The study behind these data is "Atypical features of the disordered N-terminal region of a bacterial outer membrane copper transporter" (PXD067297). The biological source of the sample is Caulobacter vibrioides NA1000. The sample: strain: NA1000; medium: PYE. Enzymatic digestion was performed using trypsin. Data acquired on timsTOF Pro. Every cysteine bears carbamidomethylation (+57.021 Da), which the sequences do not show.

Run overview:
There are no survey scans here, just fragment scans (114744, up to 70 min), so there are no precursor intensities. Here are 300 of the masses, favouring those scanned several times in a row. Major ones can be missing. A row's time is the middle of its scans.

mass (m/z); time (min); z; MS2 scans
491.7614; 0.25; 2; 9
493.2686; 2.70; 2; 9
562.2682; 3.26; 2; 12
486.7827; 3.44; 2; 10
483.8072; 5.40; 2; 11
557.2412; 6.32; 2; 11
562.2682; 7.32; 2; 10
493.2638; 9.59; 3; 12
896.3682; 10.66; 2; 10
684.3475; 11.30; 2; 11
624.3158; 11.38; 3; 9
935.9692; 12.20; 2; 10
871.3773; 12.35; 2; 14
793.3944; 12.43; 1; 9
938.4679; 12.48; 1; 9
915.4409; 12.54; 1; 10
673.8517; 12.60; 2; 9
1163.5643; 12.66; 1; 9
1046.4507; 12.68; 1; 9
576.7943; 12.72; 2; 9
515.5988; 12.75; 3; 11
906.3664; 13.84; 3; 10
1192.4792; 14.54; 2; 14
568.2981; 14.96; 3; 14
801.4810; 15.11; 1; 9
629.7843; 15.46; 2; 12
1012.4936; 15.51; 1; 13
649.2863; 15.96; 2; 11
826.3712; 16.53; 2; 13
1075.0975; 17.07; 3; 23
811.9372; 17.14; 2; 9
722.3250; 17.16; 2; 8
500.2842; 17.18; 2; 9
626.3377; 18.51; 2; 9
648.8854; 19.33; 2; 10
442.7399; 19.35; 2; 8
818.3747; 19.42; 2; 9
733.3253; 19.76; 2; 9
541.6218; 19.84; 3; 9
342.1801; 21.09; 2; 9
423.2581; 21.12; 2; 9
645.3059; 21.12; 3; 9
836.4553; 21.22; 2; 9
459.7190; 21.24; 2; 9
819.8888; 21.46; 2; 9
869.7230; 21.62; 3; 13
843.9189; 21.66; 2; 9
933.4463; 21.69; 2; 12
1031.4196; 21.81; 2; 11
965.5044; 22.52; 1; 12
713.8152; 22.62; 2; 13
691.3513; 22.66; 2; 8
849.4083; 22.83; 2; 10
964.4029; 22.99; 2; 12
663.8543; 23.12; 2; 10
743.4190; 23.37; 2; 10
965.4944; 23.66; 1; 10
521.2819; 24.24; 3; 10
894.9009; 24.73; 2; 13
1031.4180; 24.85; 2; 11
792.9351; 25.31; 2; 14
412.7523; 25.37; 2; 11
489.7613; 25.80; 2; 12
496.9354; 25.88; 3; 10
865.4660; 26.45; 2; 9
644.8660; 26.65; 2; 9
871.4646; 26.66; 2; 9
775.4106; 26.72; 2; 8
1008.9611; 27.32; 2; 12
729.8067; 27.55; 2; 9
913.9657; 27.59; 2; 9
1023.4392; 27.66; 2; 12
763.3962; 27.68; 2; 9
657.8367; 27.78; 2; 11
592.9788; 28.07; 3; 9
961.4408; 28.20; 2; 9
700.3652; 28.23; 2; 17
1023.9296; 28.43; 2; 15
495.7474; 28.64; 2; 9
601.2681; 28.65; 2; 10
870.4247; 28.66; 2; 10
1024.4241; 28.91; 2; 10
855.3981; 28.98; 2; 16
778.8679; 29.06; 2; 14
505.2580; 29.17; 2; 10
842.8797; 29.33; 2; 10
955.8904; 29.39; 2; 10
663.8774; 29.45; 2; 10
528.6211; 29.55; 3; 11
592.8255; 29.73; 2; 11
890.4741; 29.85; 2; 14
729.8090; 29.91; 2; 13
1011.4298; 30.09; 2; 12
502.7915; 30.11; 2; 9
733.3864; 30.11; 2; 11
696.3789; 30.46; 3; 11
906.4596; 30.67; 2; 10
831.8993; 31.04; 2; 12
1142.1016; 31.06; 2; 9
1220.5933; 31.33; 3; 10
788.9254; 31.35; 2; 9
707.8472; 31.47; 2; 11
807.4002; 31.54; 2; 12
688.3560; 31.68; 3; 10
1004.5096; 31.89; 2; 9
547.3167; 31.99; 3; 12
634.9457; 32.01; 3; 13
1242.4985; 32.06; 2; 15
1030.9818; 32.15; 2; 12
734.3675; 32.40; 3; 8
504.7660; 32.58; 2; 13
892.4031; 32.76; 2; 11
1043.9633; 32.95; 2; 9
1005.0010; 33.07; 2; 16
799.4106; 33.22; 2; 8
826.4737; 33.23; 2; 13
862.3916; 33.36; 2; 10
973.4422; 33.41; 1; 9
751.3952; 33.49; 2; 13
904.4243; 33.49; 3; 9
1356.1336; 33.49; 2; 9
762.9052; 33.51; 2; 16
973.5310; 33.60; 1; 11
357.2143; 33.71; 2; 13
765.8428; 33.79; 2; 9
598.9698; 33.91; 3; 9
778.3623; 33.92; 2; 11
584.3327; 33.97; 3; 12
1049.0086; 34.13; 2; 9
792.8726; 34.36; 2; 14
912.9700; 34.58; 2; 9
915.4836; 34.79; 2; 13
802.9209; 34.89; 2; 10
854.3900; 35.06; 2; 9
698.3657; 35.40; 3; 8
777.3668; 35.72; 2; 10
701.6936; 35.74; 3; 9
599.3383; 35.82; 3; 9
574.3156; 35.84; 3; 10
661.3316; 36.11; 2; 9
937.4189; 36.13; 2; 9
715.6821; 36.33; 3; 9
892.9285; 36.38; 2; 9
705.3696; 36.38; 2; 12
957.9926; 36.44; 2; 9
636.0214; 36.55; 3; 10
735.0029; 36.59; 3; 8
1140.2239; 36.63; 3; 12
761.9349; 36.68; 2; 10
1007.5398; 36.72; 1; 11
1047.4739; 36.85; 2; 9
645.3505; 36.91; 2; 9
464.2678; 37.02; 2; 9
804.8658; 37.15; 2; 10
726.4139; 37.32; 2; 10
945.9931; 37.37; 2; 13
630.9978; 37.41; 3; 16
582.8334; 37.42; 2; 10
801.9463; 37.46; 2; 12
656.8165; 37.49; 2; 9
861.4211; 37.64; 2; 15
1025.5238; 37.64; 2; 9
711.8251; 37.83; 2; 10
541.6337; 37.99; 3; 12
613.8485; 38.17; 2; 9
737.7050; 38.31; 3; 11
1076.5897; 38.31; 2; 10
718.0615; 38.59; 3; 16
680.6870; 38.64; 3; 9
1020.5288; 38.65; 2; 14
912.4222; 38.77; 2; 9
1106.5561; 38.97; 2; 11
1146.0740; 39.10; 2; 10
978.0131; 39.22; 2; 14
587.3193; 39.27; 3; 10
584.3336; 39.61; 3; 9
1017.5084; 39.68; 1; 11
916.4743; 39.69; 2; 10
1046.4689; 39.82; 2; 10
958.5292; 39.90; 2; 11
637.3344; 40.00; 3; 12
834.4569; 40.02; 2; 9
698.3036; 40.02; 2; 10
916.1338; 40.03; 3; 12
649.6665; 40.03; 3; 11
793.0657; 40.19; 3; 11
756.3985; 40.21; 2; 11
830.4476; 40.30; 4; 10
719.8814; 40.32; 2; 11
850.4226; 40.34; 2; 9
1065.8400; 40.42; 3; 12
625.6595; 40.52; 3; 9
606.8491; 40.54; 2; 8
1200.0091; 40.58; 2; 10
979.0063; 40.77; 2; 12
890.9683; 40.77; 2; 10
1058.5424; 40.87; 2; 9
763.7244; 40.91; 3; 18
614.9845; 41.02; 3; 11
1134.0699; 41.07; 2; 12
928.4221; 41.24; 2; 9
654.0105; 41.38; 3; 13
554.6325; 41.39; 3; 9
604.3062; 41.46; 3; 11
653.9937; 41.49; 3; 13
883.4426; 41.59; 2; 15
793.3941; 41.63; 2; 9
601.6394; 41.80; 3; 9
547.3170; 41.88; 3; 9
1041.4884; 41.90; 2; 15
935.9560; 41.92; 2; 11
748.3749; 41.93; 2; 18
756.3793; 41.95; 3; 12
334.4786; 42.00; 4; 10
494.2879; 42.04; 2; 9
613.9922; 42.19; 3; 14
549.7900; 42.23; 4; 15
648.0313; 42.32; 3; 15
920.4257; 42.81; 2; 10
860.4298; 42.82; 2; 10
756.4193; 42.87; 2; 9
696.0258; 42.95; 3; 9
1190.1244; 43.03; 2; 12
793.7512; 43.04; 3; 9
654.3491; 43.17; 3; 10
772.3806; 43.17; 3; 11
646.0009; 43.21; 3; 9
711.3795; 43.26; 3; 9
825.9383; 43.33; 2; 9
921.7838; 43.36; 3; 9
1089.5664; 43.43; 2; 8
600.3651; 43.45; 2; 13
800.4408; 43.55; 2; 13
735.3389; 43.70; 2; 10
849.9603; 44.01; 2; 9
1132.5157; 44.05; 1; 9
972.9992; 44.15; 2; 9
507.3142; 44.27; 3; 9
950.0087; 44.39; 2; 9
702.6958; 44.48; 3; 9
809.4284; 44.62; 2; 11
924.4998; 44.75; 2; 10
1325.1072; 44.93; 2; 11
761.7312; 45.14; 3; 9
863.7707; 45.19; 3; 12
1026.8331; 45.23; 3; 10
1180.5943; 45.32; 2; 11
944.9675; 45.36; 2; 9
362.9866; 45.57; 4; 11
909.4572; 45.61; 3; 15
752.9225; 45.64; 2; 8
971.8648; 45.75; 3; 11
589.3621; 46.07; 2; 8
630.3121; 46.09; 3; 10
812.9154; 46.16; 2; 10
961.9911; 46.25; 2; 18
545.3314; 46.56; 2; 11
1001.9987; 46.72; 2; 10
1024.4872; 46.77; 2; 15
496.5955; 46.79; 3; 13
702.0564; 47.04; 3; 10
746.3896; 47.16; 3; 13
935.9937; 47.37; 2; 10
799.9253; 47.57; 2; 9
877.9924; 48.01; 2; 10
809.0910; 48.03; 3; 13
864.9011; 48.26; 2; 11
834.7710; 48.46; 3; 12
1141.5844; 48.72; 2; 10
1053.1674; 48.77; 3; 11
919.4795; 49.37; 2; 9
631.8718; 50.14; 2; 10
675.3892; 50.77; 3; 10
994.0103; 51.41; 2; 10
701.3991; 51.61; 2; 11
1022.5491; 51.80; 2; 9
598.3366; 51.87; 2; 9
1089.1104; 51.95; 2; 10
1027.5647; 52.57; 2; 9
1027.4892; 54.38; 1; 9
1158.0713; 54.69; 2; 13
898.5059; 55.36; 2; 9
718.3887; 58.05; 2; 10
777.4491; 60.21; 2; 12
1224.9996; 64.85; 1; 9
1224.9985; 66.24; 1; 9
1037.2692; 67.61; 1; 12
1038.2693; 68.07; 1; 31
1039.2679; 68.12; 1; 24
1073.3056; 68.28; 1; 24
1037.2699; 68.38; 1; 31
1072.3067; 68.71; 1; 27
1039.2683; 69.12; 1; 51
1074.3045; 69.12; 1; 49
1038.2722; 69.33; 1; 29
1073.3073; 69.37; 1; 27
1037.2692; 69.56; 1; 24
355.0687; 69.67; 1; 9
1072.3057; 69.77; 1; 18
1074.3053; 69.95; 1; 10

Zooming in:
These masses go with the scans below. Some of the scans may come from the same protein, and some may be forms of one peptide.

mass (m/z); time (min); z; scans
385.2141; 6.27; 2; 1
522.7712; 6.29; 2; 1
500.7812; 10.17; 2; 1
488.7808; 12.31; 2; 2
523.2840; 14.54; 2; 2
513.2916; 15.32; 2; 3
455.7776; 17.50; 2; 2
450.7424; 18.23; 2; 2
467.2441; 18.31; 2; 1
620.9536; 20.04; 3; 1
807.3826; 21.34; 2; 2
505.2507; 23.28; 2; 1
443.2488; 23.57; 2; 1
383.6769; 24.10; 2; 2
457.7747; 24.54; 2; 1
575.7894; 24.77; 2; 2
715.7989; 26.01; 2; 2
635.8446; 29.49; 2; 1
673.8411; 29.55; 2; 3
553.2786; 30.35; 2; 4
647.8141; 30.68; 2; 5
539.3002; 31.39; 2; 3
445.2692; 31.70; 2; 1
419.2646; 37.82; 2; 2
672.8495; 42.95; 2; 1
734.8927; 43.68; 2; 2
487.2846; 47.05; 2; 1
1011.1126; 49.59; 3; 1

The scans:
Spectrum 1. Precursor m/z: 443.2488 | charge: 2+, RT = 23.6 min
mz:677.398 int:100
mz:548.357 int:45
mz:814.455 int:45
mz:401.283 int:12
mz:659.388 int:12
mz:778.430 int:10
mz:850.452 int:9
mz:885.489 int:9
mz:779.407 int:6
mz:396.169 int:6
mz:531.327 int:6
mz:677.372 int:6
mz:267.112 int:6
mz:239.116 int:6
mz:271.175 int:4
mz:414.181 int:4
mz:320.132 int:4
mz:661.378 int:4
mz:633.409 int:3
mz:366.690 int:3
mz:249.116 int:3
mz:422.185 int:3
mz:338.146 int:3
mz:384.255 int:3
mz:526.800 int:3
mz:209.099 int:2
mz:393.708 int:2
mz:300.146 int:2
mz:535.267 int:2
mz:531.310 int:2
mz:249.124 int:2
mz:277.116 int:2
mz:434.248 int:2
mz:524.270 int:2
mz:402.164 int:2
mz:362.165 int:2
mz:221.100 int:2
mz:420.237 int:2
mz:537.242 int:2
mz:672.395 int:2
Ion assignments: y3+ 401.283, y4+ 548.357, y5+ 677.398, y6+ 814.455, b2+ 209.099, b3+ 338.146, y2-NH3+ 271.175, y3-NH3+ 384.255, y4-NH3+ 531.327, y5-H2O+ 659.388, b3-H2O+ 320.132, prec-H2O++ 434.248, prec+ 885.489, int(EF-CO) 249.124, int(EF) 277.116
Candidate: AHEFILR
Posterior probability: 0.99
From: ABC transporter, HlyB/MsbA family (CC_3420, Q9A2Y6)

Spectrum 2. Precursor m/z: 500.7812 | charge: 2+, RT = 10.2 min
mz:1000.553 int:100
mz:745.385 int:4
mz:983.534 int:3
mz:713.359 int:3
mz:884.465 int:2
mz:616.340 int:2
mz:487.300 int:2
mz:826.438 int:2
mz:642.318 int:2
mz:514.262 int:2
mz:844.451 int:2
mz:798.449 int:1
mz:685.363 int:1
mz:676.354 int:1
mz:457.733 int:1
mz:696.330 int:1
Ion assignments: y4+ 487.300, y5+ 616.340, y6+ 745.385, b4+ 514.262, b5+ 642.318, b6+ 713.359, b7+ 826.438, y7-NH3+ 884.465, b6-NH3+ 696.330, a6+ 685.363, a7+ 798.449, prec+ 1000.553
Candidate: VREEQALR
Posterior probability: 0.90
From: Undecaprenyl-phosphomannose:protein mannosyltransferase (CCNA_00209, A0A0H3C413)

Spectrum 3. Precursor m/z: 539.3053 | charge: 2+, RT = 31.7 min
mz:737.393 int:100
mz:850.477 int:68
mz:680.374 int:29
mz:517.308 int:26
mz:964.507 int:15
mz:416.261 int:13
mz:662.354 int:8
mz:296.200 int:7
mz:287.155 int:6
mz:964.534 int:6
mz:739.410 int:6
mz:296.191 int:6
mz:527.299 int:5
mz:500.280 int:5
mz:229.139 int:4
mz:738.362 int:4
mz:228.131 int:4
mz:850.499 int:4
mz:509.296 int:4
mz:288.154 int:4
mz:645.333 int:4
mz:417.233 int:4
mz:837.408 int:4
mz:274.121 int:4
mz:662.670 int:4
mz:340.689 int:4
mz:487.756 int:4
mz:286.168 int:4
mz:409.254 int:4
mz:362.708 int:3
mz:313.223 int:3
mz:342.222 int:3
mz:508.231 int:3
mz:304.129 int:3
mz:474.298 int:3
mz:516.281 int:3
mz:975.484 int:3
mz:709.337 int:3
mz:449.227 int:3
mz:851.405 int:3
Ion assignments: y3+ 416.261, y4+ 517.308, y5+ 680.374, y5++ 340.689, y6+ 737.393, y7+ 850.477, y8+ 964.534, b2+ 228.131, b6+ 662.354, y4-NH3+ 500.280, y7-NH3++ 417.233, b6-NH3+ 645.333, a3+ 313.223
Candidate: LNLGYTIQR
Posterior probability: 0.99
From: Holdfast glycosyl transferase family 2 protein HfsL (hfsL, A0A0H3C8V6)

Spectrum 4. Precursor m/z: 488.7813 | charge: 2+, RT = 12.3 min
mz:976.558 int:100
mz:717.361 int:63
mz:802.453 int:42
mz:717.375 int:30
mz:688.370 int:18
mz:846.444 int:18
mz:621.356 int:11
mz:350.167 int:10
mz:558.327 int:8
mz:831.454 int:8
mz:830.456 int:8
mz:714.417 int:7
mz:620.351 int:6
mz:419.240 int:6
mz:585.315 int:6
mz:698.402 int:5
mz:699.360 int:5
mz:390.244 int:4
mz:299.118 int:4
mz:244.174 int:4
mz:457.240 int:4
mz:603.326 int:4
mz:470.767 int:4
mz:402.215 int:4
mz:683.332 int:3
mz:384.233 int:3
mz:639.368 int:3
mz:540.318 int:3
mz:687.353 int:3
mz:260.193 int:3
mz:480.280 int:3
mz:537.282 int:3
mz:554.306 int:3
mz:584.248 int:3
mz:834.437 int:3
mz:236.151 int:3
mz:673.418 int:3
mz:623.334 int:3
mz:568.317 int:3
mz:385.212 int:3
Ion assignments: y2+ 260.193, y5+ 558.327, y6+ 714.417, b3+ 419.240, b5+ 603.326, b6+ 717.361, b7+ 830.456, y5-H2O+ 540.318, b3-NH3+ 402.215, b5-H2O+ 585.315, b6-H2O+ 699.360, a7+ 802.453, prec+ 976.558, b7+ iso1 831.454
Candidate: YVRPSNLK
Posterior probability: 0.99
From: ABC transporter, HlyB/MsbA family (CC_3420, Q9A2Y6)

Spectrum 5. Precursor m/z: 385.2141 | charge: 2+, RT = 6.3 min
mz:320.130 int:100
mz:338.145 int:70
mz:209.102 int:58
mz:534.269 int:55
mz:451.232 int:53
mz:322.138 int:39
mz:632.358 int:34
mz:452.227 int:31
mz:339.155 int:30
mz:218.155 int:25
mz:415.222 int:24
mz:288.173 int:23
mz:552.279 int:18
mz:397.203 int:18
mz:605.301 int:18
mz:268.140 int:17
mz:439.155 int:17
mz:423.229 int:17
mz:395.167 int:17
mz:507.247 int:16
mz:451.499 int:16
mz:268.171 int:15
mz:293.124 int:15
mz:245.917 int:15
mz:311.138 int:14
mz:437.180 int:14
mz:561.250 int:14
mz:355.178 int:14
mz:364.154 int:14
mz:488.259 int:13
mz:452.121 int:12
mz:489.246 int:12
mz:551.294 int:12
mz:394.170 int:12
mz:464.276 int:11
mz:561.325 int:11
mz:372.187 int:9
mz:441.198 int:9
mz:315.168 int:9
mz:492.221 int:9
Ion assignments: y5+ 561.325, y6+ 632.358, b2+ 209.102, b3+ 338.145, b4+ 451.232, b5+ 552.279, b3-H2O+ 320.130, b5-H2O+ 534.269, b6-H2O+ 605.301
Candidate: HAELTAK
Posterior probability: 0.99
From: ABC transporter, HlyB/MsbA family (CC_3420, Q9A2Y6)

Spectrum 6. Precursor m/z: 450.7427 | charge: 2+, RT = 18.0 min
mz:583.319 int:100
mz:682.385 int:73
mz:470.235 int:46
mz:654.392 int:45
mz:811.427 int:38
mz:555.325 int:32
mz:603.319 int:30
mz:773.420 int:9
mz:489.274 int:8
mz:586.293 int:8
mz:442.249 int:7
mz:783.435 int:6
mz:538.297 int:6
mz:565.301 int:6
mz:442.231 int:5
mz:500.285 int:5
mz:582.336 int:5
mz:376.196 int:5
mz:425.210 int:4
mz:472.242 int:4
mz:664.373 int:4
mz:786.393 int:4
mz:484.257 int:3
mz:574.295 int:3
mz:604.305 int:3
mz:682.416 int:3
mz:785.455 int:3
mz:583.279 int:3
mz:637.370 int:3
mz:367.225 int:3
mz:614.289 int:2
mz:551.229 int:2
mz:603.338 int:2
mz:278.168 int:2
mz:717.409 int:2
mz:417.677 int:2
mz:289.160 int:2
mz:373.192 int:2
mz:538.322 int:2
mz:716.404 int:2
Ion assignments: b4+ 470.235, b5+ 583.319, b6+ 682.385, b7+ 811.427, b5-H2O+ 565.301, b6-H2O+ 664.373, a5+ 555.325, a6+ 654.392, a7+ 783.435, prec-NH3++ 442.231
Candidate: RPSEIVEA
Posterior probability: 0.90
From: Transporter, sodium/bile acid symporter family (CCNA_01729, A0A0H3C8P0)

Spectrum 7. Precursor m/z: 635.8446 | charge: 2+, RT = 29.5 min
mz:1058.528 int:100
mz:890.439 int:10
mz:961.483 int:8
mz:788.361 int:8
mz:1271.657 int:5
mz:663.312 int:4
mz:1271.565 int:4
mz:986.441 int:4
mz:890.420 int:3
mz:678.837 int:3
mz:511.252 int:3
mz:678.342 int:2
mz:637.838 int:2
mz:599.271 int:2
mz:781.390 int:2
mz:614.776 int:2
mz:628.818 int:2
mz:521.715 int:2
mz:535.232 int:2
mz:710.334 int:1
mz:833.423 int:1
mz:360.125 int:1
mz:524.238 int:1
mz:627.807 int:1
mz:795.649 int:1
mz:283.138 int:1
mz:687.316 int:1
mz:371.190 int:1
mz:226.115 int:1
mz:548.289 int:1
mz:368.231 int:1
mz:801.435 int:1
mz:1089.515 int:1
Ion assignments: y5+ 548.289, y6+ 663.312, y8+ 833.423, y9+ 890.439, y10+ 961.483, y11+ 1058.528, int(PAGGLD) 511.252
Candidate: LVPAGGLDAQAMK
Posterior probability: 0.99
From: GumN superfamily protein (CCNA_00734, A0A0H3C655)

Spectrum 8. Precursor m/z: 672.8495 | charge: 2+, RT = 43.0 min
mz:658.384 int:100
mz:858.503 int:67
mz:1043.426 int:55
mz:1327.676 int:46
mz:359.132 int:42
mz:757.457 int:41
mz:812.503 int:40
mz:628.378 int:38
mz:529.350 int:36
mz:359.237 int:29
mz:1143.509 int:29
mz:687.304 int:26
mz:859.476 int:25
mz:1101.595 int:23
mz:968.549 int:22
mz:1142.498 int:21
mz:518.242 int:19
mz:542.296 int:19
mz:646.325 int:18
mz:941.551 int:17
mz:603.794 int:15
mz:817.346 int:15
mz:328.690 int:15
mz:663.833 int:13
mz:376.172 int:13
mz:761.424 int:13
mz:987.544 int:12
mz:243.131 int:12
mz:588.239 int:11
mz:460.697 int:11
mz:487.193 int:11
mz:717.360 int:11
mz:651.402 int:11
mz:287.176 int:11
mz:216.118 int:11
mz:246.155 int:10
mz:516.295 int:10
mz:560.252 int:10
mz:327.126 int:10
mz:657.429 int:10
Ion assignments: y2+ 246.155, y3+ 359.237, y5+ 529.350, y6+ 658.384, y7+ 757.457, y8+ 858.503, y10+ 1101.595, b3+ 359.132, b4+ 487.193, b5+ 588.239, b6+ 687.304, y9-H2O+ 968.549, y10-H2O++ 542.296, prec-H2O++ 663.833
Candidate: GWDQTVEAVIAR
Posterior probability: 0.99
From: Undecaprenyl-phosphomannose:protein mannosyltransferase (CCNA_00209, A0A0H3C413)

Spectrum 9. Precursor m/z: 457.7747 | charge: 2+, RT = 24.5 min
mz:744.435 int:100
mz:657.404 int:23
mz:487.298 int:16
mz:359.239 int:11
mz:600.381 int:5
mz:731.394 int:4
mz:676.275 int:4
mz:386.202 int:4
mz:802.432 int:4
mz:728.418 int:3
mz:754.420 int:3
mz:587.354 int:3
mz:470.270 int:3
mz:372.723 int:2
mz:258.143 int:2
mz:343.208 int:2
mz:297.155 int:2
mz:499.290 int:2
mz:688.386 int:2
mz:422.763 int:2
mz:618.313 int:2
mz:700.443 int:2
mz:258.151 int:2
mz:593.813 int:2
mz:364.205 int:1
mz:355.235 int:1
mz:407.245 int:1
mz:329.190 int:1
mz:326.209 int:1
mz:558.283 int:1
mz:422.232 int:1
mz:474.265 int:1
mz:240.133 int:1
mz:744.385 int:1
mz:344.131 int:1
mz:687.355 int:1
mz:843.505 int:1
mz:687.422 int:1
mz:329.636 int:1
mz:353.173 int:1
Ion assignments: y3+ 359.239, y4+ 487.298, y5+ 600.381, y6+ 657.404, y7+ 744.435, y7++ 372.723, y8+ 843.505, b3+ 258.143, y4-NH3+ 470.270, y7-NH3++ 364.205, b3-H2O+ 240.133, b4-H2O+ 297.155, int(LQI) 355.235, int(SGLQ) 386.202
Candidate: AVSGLQIAR
Posterior probability: 0.99
From: Undecaprenyl-phosphomannose:protein mannosyltransferase (CCNA_00209, A0A0H3C413)

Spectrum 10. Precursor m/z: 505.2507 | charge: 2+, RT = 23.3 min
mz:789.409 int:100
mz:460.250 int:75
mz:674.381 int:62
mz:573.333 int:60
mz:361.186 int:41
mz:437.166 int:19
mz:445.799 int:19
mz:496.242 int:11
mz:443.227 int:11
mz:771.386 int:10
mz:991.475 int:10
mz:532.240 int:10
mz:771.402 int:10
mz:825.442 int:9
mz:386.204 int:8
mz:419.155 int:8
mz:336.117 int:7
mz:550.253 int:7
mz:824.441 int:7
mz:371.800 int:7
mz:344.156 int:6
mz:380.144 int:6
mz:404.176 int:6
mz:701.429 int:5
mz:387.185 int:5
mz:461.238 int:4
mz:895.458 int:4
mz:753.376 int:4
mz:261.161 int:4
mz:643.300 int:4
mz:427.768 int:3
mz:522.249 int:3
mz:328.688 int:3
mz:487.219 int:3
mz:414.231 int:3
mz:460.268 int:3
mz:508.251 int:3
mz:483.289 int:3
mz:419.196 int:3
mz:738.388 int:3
Ion assignments: y3+ 361.186, y4+ 460.250, y5+ 573.333, y6+ 674.381, y7+ 789.409, b3+ 336.117, b4+ 437.166, b5+ 550.253, y3-NH3+ 344.156, y4-NH3+ 443.227, y6-H2O++ 328.688, y7-H2O+ 771.402, y7-H2O++ 386.204, b4-H2O+ 419.155, b5-H2O+ 532.240, prec-H2O++ 496.242, int(YDT) 380.144
Candidate: GYDTLVGER
Posterior probability: 0.99
From: ABC transporter, HlyB/MsbA family (CC_3420, Q9A2Y6)

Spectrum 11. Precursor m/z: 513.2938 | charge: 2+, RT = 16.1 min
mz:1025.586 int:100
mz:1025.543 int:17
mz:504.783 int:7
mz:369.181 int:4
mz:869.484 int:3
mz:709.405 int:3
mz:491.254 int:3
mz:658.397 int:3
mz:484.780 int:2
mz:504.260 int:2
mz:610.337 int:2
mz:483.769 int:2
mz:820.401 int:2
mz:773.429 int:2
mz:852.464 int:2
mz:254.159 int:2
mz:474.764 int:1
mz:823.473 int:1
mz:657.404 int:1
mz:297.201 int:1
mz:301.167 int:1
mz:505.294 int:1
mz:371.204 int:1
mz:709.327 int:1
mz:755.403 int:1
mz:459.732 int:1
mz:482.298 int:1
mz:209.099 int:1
Ion assignments: y7+ 657.404, y9+ 869.484, b2+ 254.159, b6+ 610.337, b7+ 709.405, y8-NH3+ 755.403, y9-NH3+ 852.464, prec-NH3++ 504.783, prec+ 1025.586
Candidate: RPDGLAVAAR
Posterior probability: 0.90
From: Holdfast glycosyl transferase family 2 protein HfsL (hfsL, A0A0H3C8V6)

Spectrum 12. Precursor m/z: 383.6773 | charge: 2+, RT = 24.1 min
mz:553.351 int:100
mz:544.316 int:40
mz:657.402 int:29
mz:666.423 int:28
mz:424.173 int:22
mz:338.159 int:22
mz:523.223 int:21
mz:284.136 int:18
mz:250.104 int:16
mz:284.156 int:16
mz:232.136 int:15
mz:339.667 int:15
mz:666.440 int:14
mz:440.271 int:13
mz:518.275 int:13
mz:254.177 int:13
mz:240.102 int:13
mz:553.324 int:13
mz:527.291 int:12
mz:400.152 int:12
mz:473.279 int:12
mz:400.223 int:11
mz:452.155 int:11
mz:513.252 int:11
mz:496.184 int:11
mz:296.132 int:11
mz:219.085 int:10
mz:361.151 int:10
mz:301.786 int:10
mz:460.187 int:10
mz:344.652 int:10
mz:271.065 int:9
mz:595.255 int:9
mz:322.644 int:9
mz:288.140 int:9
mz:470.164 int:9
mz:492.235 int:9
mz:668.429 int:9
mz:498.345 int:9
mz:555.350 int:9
Ion assignments: no ion series assigned
Candidate: unassigned

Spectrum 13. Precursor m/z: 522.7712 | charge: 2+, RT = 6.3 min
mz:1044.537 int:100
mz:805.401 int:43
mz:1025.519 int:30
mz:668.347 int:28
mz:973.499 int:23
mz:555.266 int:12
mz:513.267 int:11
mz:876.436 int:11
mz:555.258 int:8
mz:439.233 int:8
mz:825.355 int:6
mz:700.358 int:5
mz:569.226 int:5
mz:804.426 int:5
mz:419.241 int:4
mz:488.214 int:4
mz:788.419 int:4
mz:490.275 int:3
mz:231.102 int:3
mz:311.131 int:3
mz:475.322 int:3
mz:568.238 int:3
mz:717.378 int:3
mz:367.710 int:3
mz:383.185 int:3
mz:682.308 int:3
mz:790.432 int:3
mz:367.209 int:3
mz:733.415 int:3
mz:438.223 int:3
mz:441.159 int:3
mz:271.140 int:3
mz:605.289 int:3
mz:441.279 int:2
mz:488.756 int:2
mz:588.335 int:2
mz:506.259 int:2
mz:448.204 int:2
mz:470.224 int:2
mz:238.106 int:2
Ion assignments: y4+ 555.266, y5+ 668.347, y6+ 805.401, y7+ 876.436, y8+ 973.499, b5+ 490.275, prec+ 1044.537, int(PAHI) 419.241
Candidate: APAHIDQHR
Posterior probability: 0.98
From: Holdfast glycosyl transferase family 2 protein HfsL (hfsL, A0A0H3C8V6)

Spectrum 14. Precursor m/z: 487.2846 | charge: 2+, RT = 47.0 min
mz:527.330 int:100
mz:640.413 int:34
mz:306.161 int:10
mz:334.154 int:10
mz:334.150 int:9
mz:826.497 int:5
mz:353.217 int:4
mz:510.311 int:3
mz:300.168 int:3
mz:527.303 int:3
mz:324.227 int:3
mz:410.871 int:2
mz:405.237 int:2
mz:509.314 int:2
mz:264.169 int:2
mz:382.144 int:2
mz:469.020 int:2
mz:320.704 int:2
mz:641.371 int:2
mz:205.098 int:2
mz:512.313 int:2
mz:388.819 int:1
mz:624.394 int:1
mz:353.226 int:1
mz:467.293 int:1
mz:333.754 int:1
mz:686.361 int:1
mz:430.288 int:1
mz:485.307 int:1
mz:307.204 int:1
Ion assignments: y5+ 527.330, y5++ 264.169, y6+ 640.413, y6++ 320.704, y7+ 826.497, b2+ 334.154, y3-NH3+ 300.168, y5-NH3+ 510.311, y7-NH3++ 405.237, a2+ 306.161, int(IPL) 324.227, int(PLAA) 353.217
Candidate: FWIPLAAR
Posterior probability: 0.90
From: ABC transporter, HlyB/MsbA family (CC_3420, Q9A2Y6)

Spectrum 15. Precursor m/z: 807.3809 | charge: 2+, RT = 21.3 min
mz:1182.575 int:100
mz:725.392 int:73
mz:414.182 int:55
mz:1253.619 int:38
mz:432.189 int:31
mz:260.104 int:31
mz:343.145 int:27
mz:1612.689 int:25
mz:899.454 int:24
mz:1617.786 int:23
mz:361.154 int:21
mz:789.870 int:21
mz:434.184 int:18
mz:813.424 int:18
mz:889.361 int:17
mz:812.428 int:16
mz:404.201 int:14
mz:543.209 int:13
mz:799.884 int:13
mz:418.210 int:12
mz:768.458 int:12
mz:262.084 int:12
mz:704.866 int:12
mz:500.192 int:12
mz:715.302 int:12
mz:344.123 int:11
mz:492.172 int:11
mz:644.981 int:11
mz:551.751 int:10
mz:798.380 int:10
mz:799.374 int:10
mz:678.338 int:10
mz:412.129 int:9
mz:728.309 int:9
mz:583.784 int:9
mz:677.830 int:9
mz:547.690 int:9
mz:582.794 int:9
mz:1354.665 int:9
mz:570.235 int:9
Ion assignments: y3+ 418.210, y6+ 725.392, y7+ 812.428, y8+ 899.454, y11+ 1182.575, y12+ 1253.619, y13+ 1354.665, y13++ 677.830, b2+ 260.104, b3+ 361.154, b4+ 432.189, b7+ 715.302, b9+ 889.361, y11-H2O++ 582.794, b3-H2O+ 343.145, b3-NH3+ 344.123, b4-H2O+ 414.182, prec-H2O++ 798.380, y13++ iso1 678.338
Candidate: MQTAPDASSPPIENR
Posterior probability: 0.99
From: Undecaprenyl-phosphomannose:protein mannosyltransferase (CCNA_00209, A0A0H3C413)

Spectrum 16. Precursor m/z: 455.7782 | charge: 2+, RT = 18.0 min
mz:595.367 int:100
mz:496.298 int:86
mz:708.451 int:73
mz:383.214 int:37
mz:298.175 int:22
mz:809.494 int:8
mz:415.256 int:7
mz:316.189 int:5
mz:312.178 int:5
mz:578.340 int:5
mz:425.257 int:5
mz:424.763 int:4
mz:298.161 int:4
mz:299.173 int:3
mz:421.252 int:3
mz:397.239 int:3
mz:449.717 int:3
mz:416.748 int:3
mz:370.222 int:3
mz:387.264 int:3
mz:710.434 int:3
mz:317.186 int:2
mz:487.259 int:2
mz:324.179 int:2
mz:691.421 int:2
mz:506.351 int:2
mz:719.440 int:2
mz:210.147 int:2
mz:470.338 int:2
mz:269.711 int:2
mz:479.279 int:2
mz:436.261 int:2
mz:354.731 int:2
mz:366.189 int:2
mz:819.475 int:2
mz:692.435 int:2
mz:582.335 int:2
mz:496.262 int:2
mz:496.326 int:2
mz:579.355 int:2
Ion assignments: y2+ 312.178, y3+ 383.214, y4+ 496.298, y5+ 595.367, y6+ 708.451, y6++ 354.731, y7+ 809.494, b3+ 316.189, b4+ 415.256, y3-NH3+ 366.189, y4-NH3+ 479.279, y5-NH3+ 578.340, y6-NH3+ 691.421, b3-H2O+ 298.175, b4-H2O+ 397.239
Candidate: TTIVIAHR
Posterior probability: 0.65
Alternatives: TTLVIAHR [0.30]
From: ABC transporter, HlyB/MsbA family (CC_3420, Q9A2Y6)

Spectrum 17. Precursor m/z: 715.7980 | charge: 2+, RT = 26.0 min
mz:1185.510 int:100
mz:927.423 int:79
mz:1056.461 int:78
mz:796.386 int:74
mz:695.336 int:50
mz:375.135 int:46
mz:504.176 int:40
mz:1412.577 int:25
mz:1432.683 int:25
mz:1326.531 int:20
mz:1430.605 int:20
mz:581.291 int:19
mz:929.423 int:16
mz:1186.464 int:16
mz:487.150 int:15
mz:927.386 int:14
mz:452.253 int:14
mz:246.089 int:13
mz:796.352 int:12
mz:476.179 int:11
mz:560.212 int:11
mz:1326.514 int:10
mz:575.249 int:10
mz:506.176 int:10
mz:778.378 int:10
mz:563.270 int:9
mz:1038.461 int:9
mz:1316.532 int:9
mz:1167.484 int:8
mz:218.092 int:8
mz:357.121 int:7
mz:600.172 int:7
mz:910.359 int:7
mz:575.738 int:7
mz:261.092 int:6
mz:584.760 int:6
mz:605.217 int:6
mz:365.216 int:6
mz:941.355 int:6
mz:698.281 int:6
Ion assignments: y3+ 365.216, y4+ 452.253, y5+ 581.291, y6+ 695.336, y7+ 796.386, y8+ 927.423, y9+ 1056.461, y10+ 1185.510, y11+ 1316.532, b2+ 246.089, b3+ 375.135, b4+ 504.176, y7-H2O+ 778.378, y9-H2O+ 1038.461, y10-H2O+ 1167.484, b3-H2O+ 357.121, b4-NH3+ 487.150, a2+ 218.092, a4+ 476.179, int(ME) 261.092
Candidate: NMEEMTNESFAK
Posterior probability: 0.99
From: ABC transporter, HlyB/MsbA family (CC_3420, Q9A2Y6)

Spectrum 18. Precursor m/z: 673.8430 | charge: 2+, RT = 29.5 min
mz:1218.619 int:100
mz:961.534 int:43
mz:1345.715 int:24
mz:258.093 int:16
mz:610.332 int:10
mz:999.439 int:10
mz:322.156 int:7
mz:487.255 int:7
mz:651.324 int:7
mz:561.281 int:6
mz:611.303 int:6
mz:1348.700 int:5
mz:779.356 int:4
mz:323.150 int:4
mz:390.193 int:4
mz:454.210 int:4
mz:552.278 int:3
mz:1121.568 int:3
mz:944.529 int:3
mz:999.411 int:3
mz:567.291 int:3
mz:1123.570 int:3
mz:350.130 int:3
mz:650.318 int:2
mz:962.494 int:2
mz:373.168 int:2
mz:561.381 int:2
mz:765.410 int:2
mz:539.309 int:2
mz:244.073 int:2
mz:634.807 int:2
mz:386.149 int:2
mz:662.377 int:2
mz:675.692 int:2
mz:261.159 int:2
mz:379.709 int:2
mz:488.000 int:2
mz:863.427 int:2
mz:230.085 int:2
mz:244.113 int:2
Ion assignments: y3+ 390.193, y6+ 765.410, y8+ 961.534, y9+ 1121.568, y9++ 561.281, y10+ 1218.619, b4+ 386.149, y3-NH3+ 373.168, y9-H2O++ 552.278, int(PCPV) 454.210, int(PCPVI) 567.291
Candidate: GAPCPVIYVNEK
Posterior probability: 0.90
From: Holdfast glycosyl transferase family 2 protein HfsL (hfsL, A0A0H3C8V6)

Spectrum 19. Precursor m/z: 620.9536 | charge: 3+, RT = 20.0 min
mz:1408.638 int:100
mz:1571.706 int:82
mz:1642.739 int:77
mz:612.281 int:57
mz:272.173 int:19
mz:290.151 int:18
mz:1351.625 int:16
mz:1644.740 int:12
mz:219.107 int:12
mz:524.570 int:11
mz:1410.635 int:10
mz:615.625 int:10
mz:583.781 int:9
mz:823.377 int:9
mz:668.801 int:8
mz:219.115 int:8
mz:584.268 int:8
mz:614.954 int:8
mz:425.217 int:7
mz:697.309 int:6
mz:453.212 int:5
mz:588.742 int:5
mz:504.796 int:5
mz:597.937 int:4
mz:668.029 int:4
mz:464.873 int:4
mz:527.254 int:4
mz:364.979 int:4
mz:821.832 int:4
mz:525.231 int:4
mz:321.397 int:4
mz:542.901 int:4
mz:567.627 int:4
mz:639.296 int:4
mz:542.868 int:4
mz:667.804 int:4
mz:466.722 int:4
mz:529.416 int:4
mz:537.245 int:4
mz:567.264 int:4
Ion assignments: y2+ 272.173, y11++ 583.781, y12++ 612.281, y13+ 1351.625, y14+ 1408.638, y15+ 1571.706, y15+++ 524.570, y16+ 1642.739, b2+ 219.115, b3+ 290.151, b4+ 453.212, y13-NH3++ 667.804, a4+ 425.217, prec-H2O+++ 614.954
Candidate: AFAYGQGPSAHCAAAEPR
Posterior probability: 0.90
From: Holdfast glycosyl transferase family 2 protein HfsL (hfsL, A0A0H3C8V6)

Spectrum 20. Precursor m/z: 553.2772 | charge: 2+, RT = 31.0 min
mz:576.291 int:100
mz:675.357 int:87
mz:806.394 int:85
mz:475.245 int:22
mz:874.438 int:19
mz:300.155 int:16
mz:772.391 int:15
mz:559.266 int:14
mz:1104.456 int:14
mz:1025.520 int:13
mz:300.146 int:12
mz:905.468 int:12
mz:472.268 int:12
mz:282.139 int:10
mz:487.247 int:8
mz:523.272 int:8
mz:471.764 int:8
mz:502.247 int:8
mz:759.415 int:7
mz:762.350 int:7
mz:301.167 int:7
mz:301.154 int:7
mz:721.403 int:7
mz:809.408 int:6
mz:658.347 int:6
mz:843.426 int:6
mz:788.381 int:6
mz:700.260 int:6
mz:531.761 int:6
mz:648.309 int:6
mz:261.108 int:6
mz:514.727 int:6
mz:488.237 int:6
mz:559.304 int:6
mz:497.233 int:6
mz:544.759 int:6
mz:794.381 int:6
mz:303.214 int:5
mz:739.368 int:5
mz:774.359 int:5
Ion assignments: y3+ 475.245, y4+ 576.291, y5+ 675.357, y6+ 806.394, y7+ 905.468, b3+ 300.155, y4-NH3+ 559.266, y6-H2O+ 788.381, prec-NH3++ 544.759
Candidate: EAVMVTWNR
Posterior probability: 0.99
From: ABC transporter, HlyB/MsbA family (CC_3420, Q9A2Y6)

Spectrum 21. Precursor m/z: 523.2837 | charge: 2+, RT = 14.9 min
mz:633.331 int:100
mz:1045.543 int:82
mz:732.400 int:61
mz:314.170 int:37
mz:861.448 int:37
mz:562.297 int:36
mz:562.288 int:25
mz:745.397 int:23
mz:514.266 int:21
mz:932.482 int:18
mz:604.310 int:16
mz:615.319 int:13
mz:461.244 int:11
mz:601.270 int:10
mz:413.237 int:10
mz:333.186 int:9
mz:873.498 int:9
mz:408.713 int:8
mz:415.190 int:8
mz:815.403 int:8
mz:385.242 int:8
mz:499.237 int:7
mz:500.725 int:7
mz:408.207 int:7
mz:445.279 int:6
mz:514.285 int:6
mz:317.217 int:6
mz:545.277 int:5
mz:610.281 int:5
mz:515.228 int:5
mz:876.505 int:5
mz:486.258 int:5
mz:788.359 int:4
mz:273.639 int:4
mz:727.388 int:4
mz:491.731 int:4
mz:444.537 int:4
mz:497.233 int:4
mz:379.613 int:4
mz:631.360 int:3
Ion assignments: y3+ 333.186, y4+ 461.244, y5+ 562.297, y6+ 633.331, y7+ 732.400, y8+ 861.448, y9+ 932.482, b3+ 314.170, b4+ 413.237, y5-NH3+ 545.277, y6-H2O+ 615.319, a4+ 385.242, prec-H2O++ 514.285
Candidate: LAEVATQTGR
Posterior probability: 0.99
From: GumN superfamily protein (CCNA_00734, A0A0H3C655)
Likely interfering peptide: GDKNWQGIK, 2+, precursor 523.28. Ions: y3+ 317.217, b4+ 415.190, y4+ 445.279, b5+ 601.270, y5+ 631.360, y6+ 745.397, y7+ 873.498

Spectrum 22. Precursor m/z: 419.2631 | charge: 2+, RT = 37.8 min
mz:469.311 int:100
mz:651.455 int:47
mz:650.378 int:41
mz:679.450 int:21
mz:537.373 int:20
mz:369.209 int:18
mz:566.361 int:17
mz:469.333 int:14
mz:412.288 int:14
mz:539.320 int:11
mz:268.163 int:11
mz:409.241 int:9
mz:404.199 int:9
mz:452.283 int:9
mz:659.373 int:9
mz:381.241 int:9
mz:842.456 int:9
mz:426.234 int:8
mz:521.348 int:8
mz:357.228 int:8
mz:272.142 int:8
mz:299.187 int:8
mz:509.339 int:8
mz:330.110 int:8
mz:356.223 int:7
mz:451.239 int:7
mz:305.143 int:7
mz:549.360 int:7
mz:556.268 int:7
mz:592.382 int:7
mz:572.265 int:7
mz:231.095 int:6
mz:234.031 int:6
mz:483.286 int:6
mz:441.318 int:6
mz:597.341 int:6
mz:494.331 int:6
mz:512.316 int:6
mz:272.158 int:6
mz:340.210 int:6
Ion assignments: no ion series assigned
Candidate: no peptide assigned

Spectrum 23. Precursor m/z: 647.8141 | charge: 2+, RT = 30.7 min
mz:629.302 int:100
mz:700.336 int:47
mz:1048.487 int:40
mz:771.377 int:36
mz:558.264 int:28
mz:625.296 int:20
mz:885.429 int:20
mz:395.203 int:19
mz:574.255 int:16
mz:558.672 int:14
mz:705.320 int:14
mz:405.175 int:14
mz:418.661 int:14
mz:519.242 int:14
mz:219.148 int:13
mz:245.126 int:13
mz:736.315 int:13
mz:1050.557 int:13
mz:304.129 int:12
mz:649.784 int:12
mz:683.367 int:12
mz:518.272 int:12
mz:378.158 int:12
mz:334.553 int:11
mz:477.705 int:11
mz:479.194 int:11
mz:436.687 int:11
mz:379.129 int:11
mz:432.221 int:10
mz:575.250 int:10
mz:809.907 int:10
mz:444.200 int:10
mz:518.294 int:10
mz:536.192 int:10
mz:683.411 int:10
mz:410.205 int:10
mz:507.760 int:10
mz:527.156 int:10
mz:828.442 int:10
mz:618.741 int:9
Ion assignments: y3+ 395.203, y4+ 558.264, y5+ 629.302, y6+ 700.336, y7+ 771.377, y8+ 885.429, y9+ 1048.487, b3+ 410.205, a2+ 219.148
Candidate: FVYNAAAYYGR
Posterior probability: 0.99
From: Undecaprenyl-phosphomannose:protein mannosyltransferase (CCNA_00209, A0A0H3C413)

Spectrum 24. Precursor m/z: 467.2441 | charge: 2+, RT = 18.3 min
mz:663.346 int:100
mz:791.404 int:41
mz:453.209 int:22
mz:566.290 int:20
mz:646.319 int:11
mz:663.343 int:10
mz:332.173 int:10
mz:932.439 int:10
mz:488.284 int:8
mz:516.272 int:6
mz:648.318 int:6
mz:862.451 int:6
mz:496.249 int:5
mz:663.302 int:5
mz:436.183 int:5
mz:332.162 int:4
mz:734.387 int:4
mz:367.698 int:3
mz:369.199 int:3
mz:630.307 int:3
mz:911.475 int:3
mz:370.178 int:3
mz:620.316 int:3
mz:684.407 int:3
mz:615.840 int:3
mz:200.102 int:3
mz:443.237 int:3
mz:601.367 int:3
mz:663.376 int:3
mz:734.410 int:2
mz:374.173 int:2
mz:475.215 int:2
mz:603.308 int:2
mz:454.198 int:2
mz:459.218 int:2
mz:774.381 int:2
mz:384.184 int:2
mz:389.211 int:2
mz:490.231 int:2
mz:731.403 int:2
Ion assignments: y3+ 453.209, y4+ 566.290, y5+ 663.346, y5++ 332.173, y6+ 734.387, y6++ 367.698, y7+ 791.404, y8+ 862.451, b3+ 200.102, y3-NH3+ 436.183, y5-NH3+ 646.319, y7-NH3+ 774.381
Candidate: AAGAPLYDR
Posterior probability: 0.99
From: ABC transporter, HlyB/MsbA family (CC_3420, Q9A2Y6)

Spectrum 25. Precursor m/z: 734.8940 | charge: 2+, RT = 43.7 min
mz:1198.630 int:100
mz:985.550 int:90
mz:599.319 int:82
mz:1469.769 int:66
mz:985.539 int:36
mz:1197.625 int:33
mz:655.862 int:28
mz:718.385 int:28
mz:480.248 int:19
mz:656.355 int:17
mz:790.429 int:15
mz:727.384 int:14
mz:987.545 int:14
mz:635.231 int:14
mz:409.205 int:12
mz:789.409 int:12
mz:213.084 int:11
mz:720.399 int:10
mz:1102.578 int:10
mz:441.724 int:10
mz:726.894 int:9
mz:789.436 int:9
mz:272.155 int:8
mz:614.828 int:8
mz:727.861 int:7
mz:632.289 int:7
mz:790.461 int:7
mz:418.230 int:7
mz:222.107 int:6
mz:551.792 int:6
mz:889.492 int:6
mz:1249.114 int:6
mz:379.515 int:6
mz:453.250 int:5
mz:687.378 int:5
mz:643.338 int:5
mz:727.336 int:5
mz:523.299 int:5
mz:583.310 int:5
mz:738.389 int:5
Ion assignments: y6+ 718.385, y7+ 789.436, y9+ 985.550, y11+ 1197.625, y11++ 599.319, y12++ 655.862, b3+ 272.155, int(PDPVA) 480.248
Candidate: SALPDPVAPFAVER
Posterior probability: 0.90
From: Holdfast glycosyl transferase family 2 protein HfsL (hfsL, A0A0H3C8V6)

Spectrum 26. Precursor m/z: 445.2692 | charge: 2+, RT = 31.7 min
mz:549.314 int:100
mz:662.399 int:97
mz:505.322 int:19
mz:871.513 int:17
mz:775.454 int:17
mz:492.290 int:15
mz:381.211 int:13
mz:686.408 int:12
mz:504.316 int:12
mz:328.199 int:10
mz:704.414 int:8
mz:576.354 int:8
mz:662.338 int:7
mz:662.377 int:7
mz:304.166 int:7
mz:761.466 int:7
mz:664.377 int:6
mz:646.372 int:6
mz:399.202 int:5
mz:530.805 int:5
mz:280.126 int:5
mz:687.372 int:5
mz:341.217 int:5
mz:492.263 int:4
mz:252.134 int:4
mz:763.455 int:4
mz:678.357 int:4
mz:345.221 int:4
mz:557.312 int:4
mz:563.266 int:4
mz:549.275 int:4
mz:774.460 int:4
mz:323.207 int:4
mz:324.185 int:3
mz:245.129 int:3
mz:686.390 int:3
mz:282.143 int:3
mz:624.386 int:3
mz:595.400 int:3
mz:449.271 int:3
Ion assignments: y3+ 345.221, y4+ 492.290, y5+ 549.314, y6+ 662.399, y7+ 761.466, b3+ 341.217, y3-NH3+ 328.199, b3-H2O+ 323.207, b4-NH3+ 381.211, int(GFV) 304.166
Candidate: QVLGFVAR
Posterior probability: 0.90
From: ABC transporter, HlyB/MsbA family (CC_3420, Q9A2Y6)

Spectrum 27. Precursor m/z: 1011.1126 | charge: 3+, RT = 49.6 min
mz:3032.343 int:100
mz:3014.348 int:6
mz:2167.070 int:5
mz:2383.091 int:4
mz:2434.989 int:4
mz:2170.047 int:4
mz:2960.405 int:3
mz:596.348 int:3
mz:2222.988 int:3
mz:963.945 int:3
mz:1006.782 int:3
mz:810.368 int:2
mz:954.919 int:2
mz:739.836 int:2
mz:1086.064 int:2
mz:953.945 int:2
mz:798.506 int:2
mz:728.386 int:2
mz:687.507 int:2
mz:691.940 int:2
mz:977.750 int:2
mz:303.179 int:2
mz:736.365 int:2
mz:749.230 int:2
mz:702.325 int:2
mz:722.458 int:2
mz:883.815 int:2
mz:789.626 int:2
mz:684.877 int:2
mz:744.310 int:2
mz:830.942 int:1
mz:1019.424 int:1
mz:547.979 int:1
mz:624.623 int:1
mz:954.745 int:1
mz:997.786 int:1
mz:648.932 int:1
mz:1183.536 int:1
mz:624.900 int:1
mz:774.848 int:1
Ion assignments: no ion series assigned
Candidate: no peptide assigned

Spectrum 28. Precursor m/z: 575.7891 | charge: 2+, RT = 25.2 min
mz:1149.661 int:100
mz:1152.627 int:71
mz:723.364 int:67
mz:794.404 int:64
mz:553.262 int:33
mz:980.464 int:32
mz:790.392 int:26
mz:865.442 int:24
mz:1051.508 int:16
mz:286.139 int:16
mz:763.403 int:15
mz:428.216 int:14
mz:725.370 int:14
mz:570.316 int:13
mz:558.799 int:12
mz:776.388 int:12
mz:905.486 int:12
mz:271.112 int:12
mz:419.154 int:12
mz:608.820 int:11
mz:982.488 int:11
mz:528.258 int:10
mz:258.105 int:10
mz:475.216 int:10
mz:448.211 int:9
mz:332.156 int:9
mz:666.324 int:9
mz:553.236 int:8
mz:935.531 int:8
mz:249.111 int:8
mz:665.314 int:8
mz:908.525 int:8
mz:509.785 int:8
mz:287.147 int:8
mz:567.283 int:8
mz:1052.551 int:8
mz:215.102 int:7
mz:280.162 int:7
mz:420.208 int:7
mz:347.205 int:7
Ion assignments: y5+ 553.262, y7+ 723.364, y8+ 794.404, y9+ 865.442, y10+ 980.464, y11+ 1051.508, b3+ 286.139, b5+ 428.216, y8-H2O+ 776.388, prec-NH3++ 567.283
Candidate: VADAAGLSN[Deamidated]GFK
Posterior probability: 0.90
From: Undecaprenyl-phosphomannose:protein mannosyltransferase (CCNA_00209, A0A0H3C413)

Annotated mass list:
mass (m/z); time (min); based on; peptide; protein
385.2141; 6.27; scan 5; HAELTAK; ABC transporter, HlyB/MsbA family (Q9A2Y6)
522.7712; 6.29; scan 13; APAHIDQHR; hfsL
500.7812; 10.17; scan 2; VREEQALR; Undecaprenyl-phosphomannose:protein mannosyltransferase (A0A0H3C413)
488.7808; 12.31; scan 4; YVRPSNLK; ABC transporter, HlyB/MsbA family (Q9A2Y6)
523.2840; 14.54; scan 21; LAEVATQTGR; GumN superfamily protein (A0A0H3C655)
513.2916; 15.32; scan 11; RPDGLAVAAR; hfsL
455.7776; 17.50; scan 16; TTIVIAHR (I or L uncertain); ABC transporter, HlyB/MsbA family (Q9A2Y6)
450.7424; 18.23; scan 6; RPSEIVEA; Transporter, sodium/bile acid symporter family (A0A0H3C8P0)
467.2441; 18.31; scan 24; AAGAPLYDR; ABC transporter, HlyB/MsbA family (Q9A2Y6)
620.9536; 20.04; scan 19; AFAYGQGPSAHCAAAEPR; hfsL
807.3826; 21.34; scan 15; MQTAPDASSPPIENR; Undecaprenyl-phosphomannose:protein mannosyltransferase (A0A0H3C413)
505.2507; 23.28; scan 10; GYDTLVGER; ABC transporter, HlyB/MsbA family (Q9A2Y6)
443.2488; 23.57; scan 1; AHEFILR; ABC transporter, HlyB/MsbA family (Q9A2Y6)
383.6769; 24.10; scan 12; unknown; -
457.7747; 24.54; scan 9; AVSGLQIAR; Undecaprenyl-phosphomannose:protein mannosyltransferase (A0A0H3C413)
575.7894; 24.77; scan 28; VADAAGLSN[Deamidated]GFK; Undecaprenyl-phosphomannose:protein mannosyltransferase (A0A0H3C413)
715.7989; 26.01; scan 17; NMEEMTNESFAK; ABC transporter, HlyB/MsbA family (Q9A2Y6)
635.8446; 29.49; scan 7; LVPAGGLDAQAMK; GumN superfamily protein (A0A0H3C655)
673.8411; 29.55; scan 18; GAPCPVIYVNEK; hfsL
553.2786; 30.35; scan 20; EAVMVTWNR; ABC transporter, HlyB/MsbA family (Q9A2Y6)
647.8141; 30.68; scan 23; FVYNAAAYYGR; Undecaprenyl-phosphomannose:protein mannosyltransferase (A0A0H3C413)
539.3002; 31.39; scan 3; LNLGYTIQR; hfsL
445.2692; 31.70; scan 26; QVLGFVAR; ABC transporter, HlyB/MsbA family (Q9A2Y6)
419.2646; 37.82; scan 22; unknown; -
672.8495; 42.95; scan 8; GWDQTVEAVIAR; Undecaprenyl-phosphomannose:protein mannosyltransferase (A0A0H3C413)
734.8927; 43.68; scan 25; SALPDPVAPFAVER; hfsL
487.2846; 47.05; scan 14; FWIPLAAR; ABC transporter, HlyB/MsbA family (Q9A2Y6)
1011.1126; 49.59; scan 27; unknown; -

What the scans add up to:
- Scans 1, 4, 5, 10, 14, 16, 17, 20, 24 and 26: 10 peptides of ABC transporter, HlyB/MsbA family (CC_3420, Q9A2Y6). These scans cover residues 257-264, 335-354, 436-443, 487-495, 603-611, 708-714, 718-726, 780-787 and 811-817 of its 832 residues.
- Scans 2, 8, 9, 15, 23 and 28: 6 peptides of Undecaprenyl-phosphomannose:protein mannosyltransferase (CCNA_00209, A0A0H3C413). These scans cover residues 1-15, 364-375, 379-398, 410-420 and 477-485 of its 524 residues.
- Scans 3, 11, 13, 18, 19 and 25: 6 peptides of Holdfast glycosyl transferase family 2 protein HfsL (hfsL, A0A0H3C8V6). These scans cover residues 13-22, 58-69, 126-134, 166-179 and 217-243 of its 306 residues.
- Scans 7 and 21: 2 peptides of GumN superfamily protein (CCNA_00734, A0A0H3C655). These scans cover residues 115-124 and 170-182 of its 302 residues.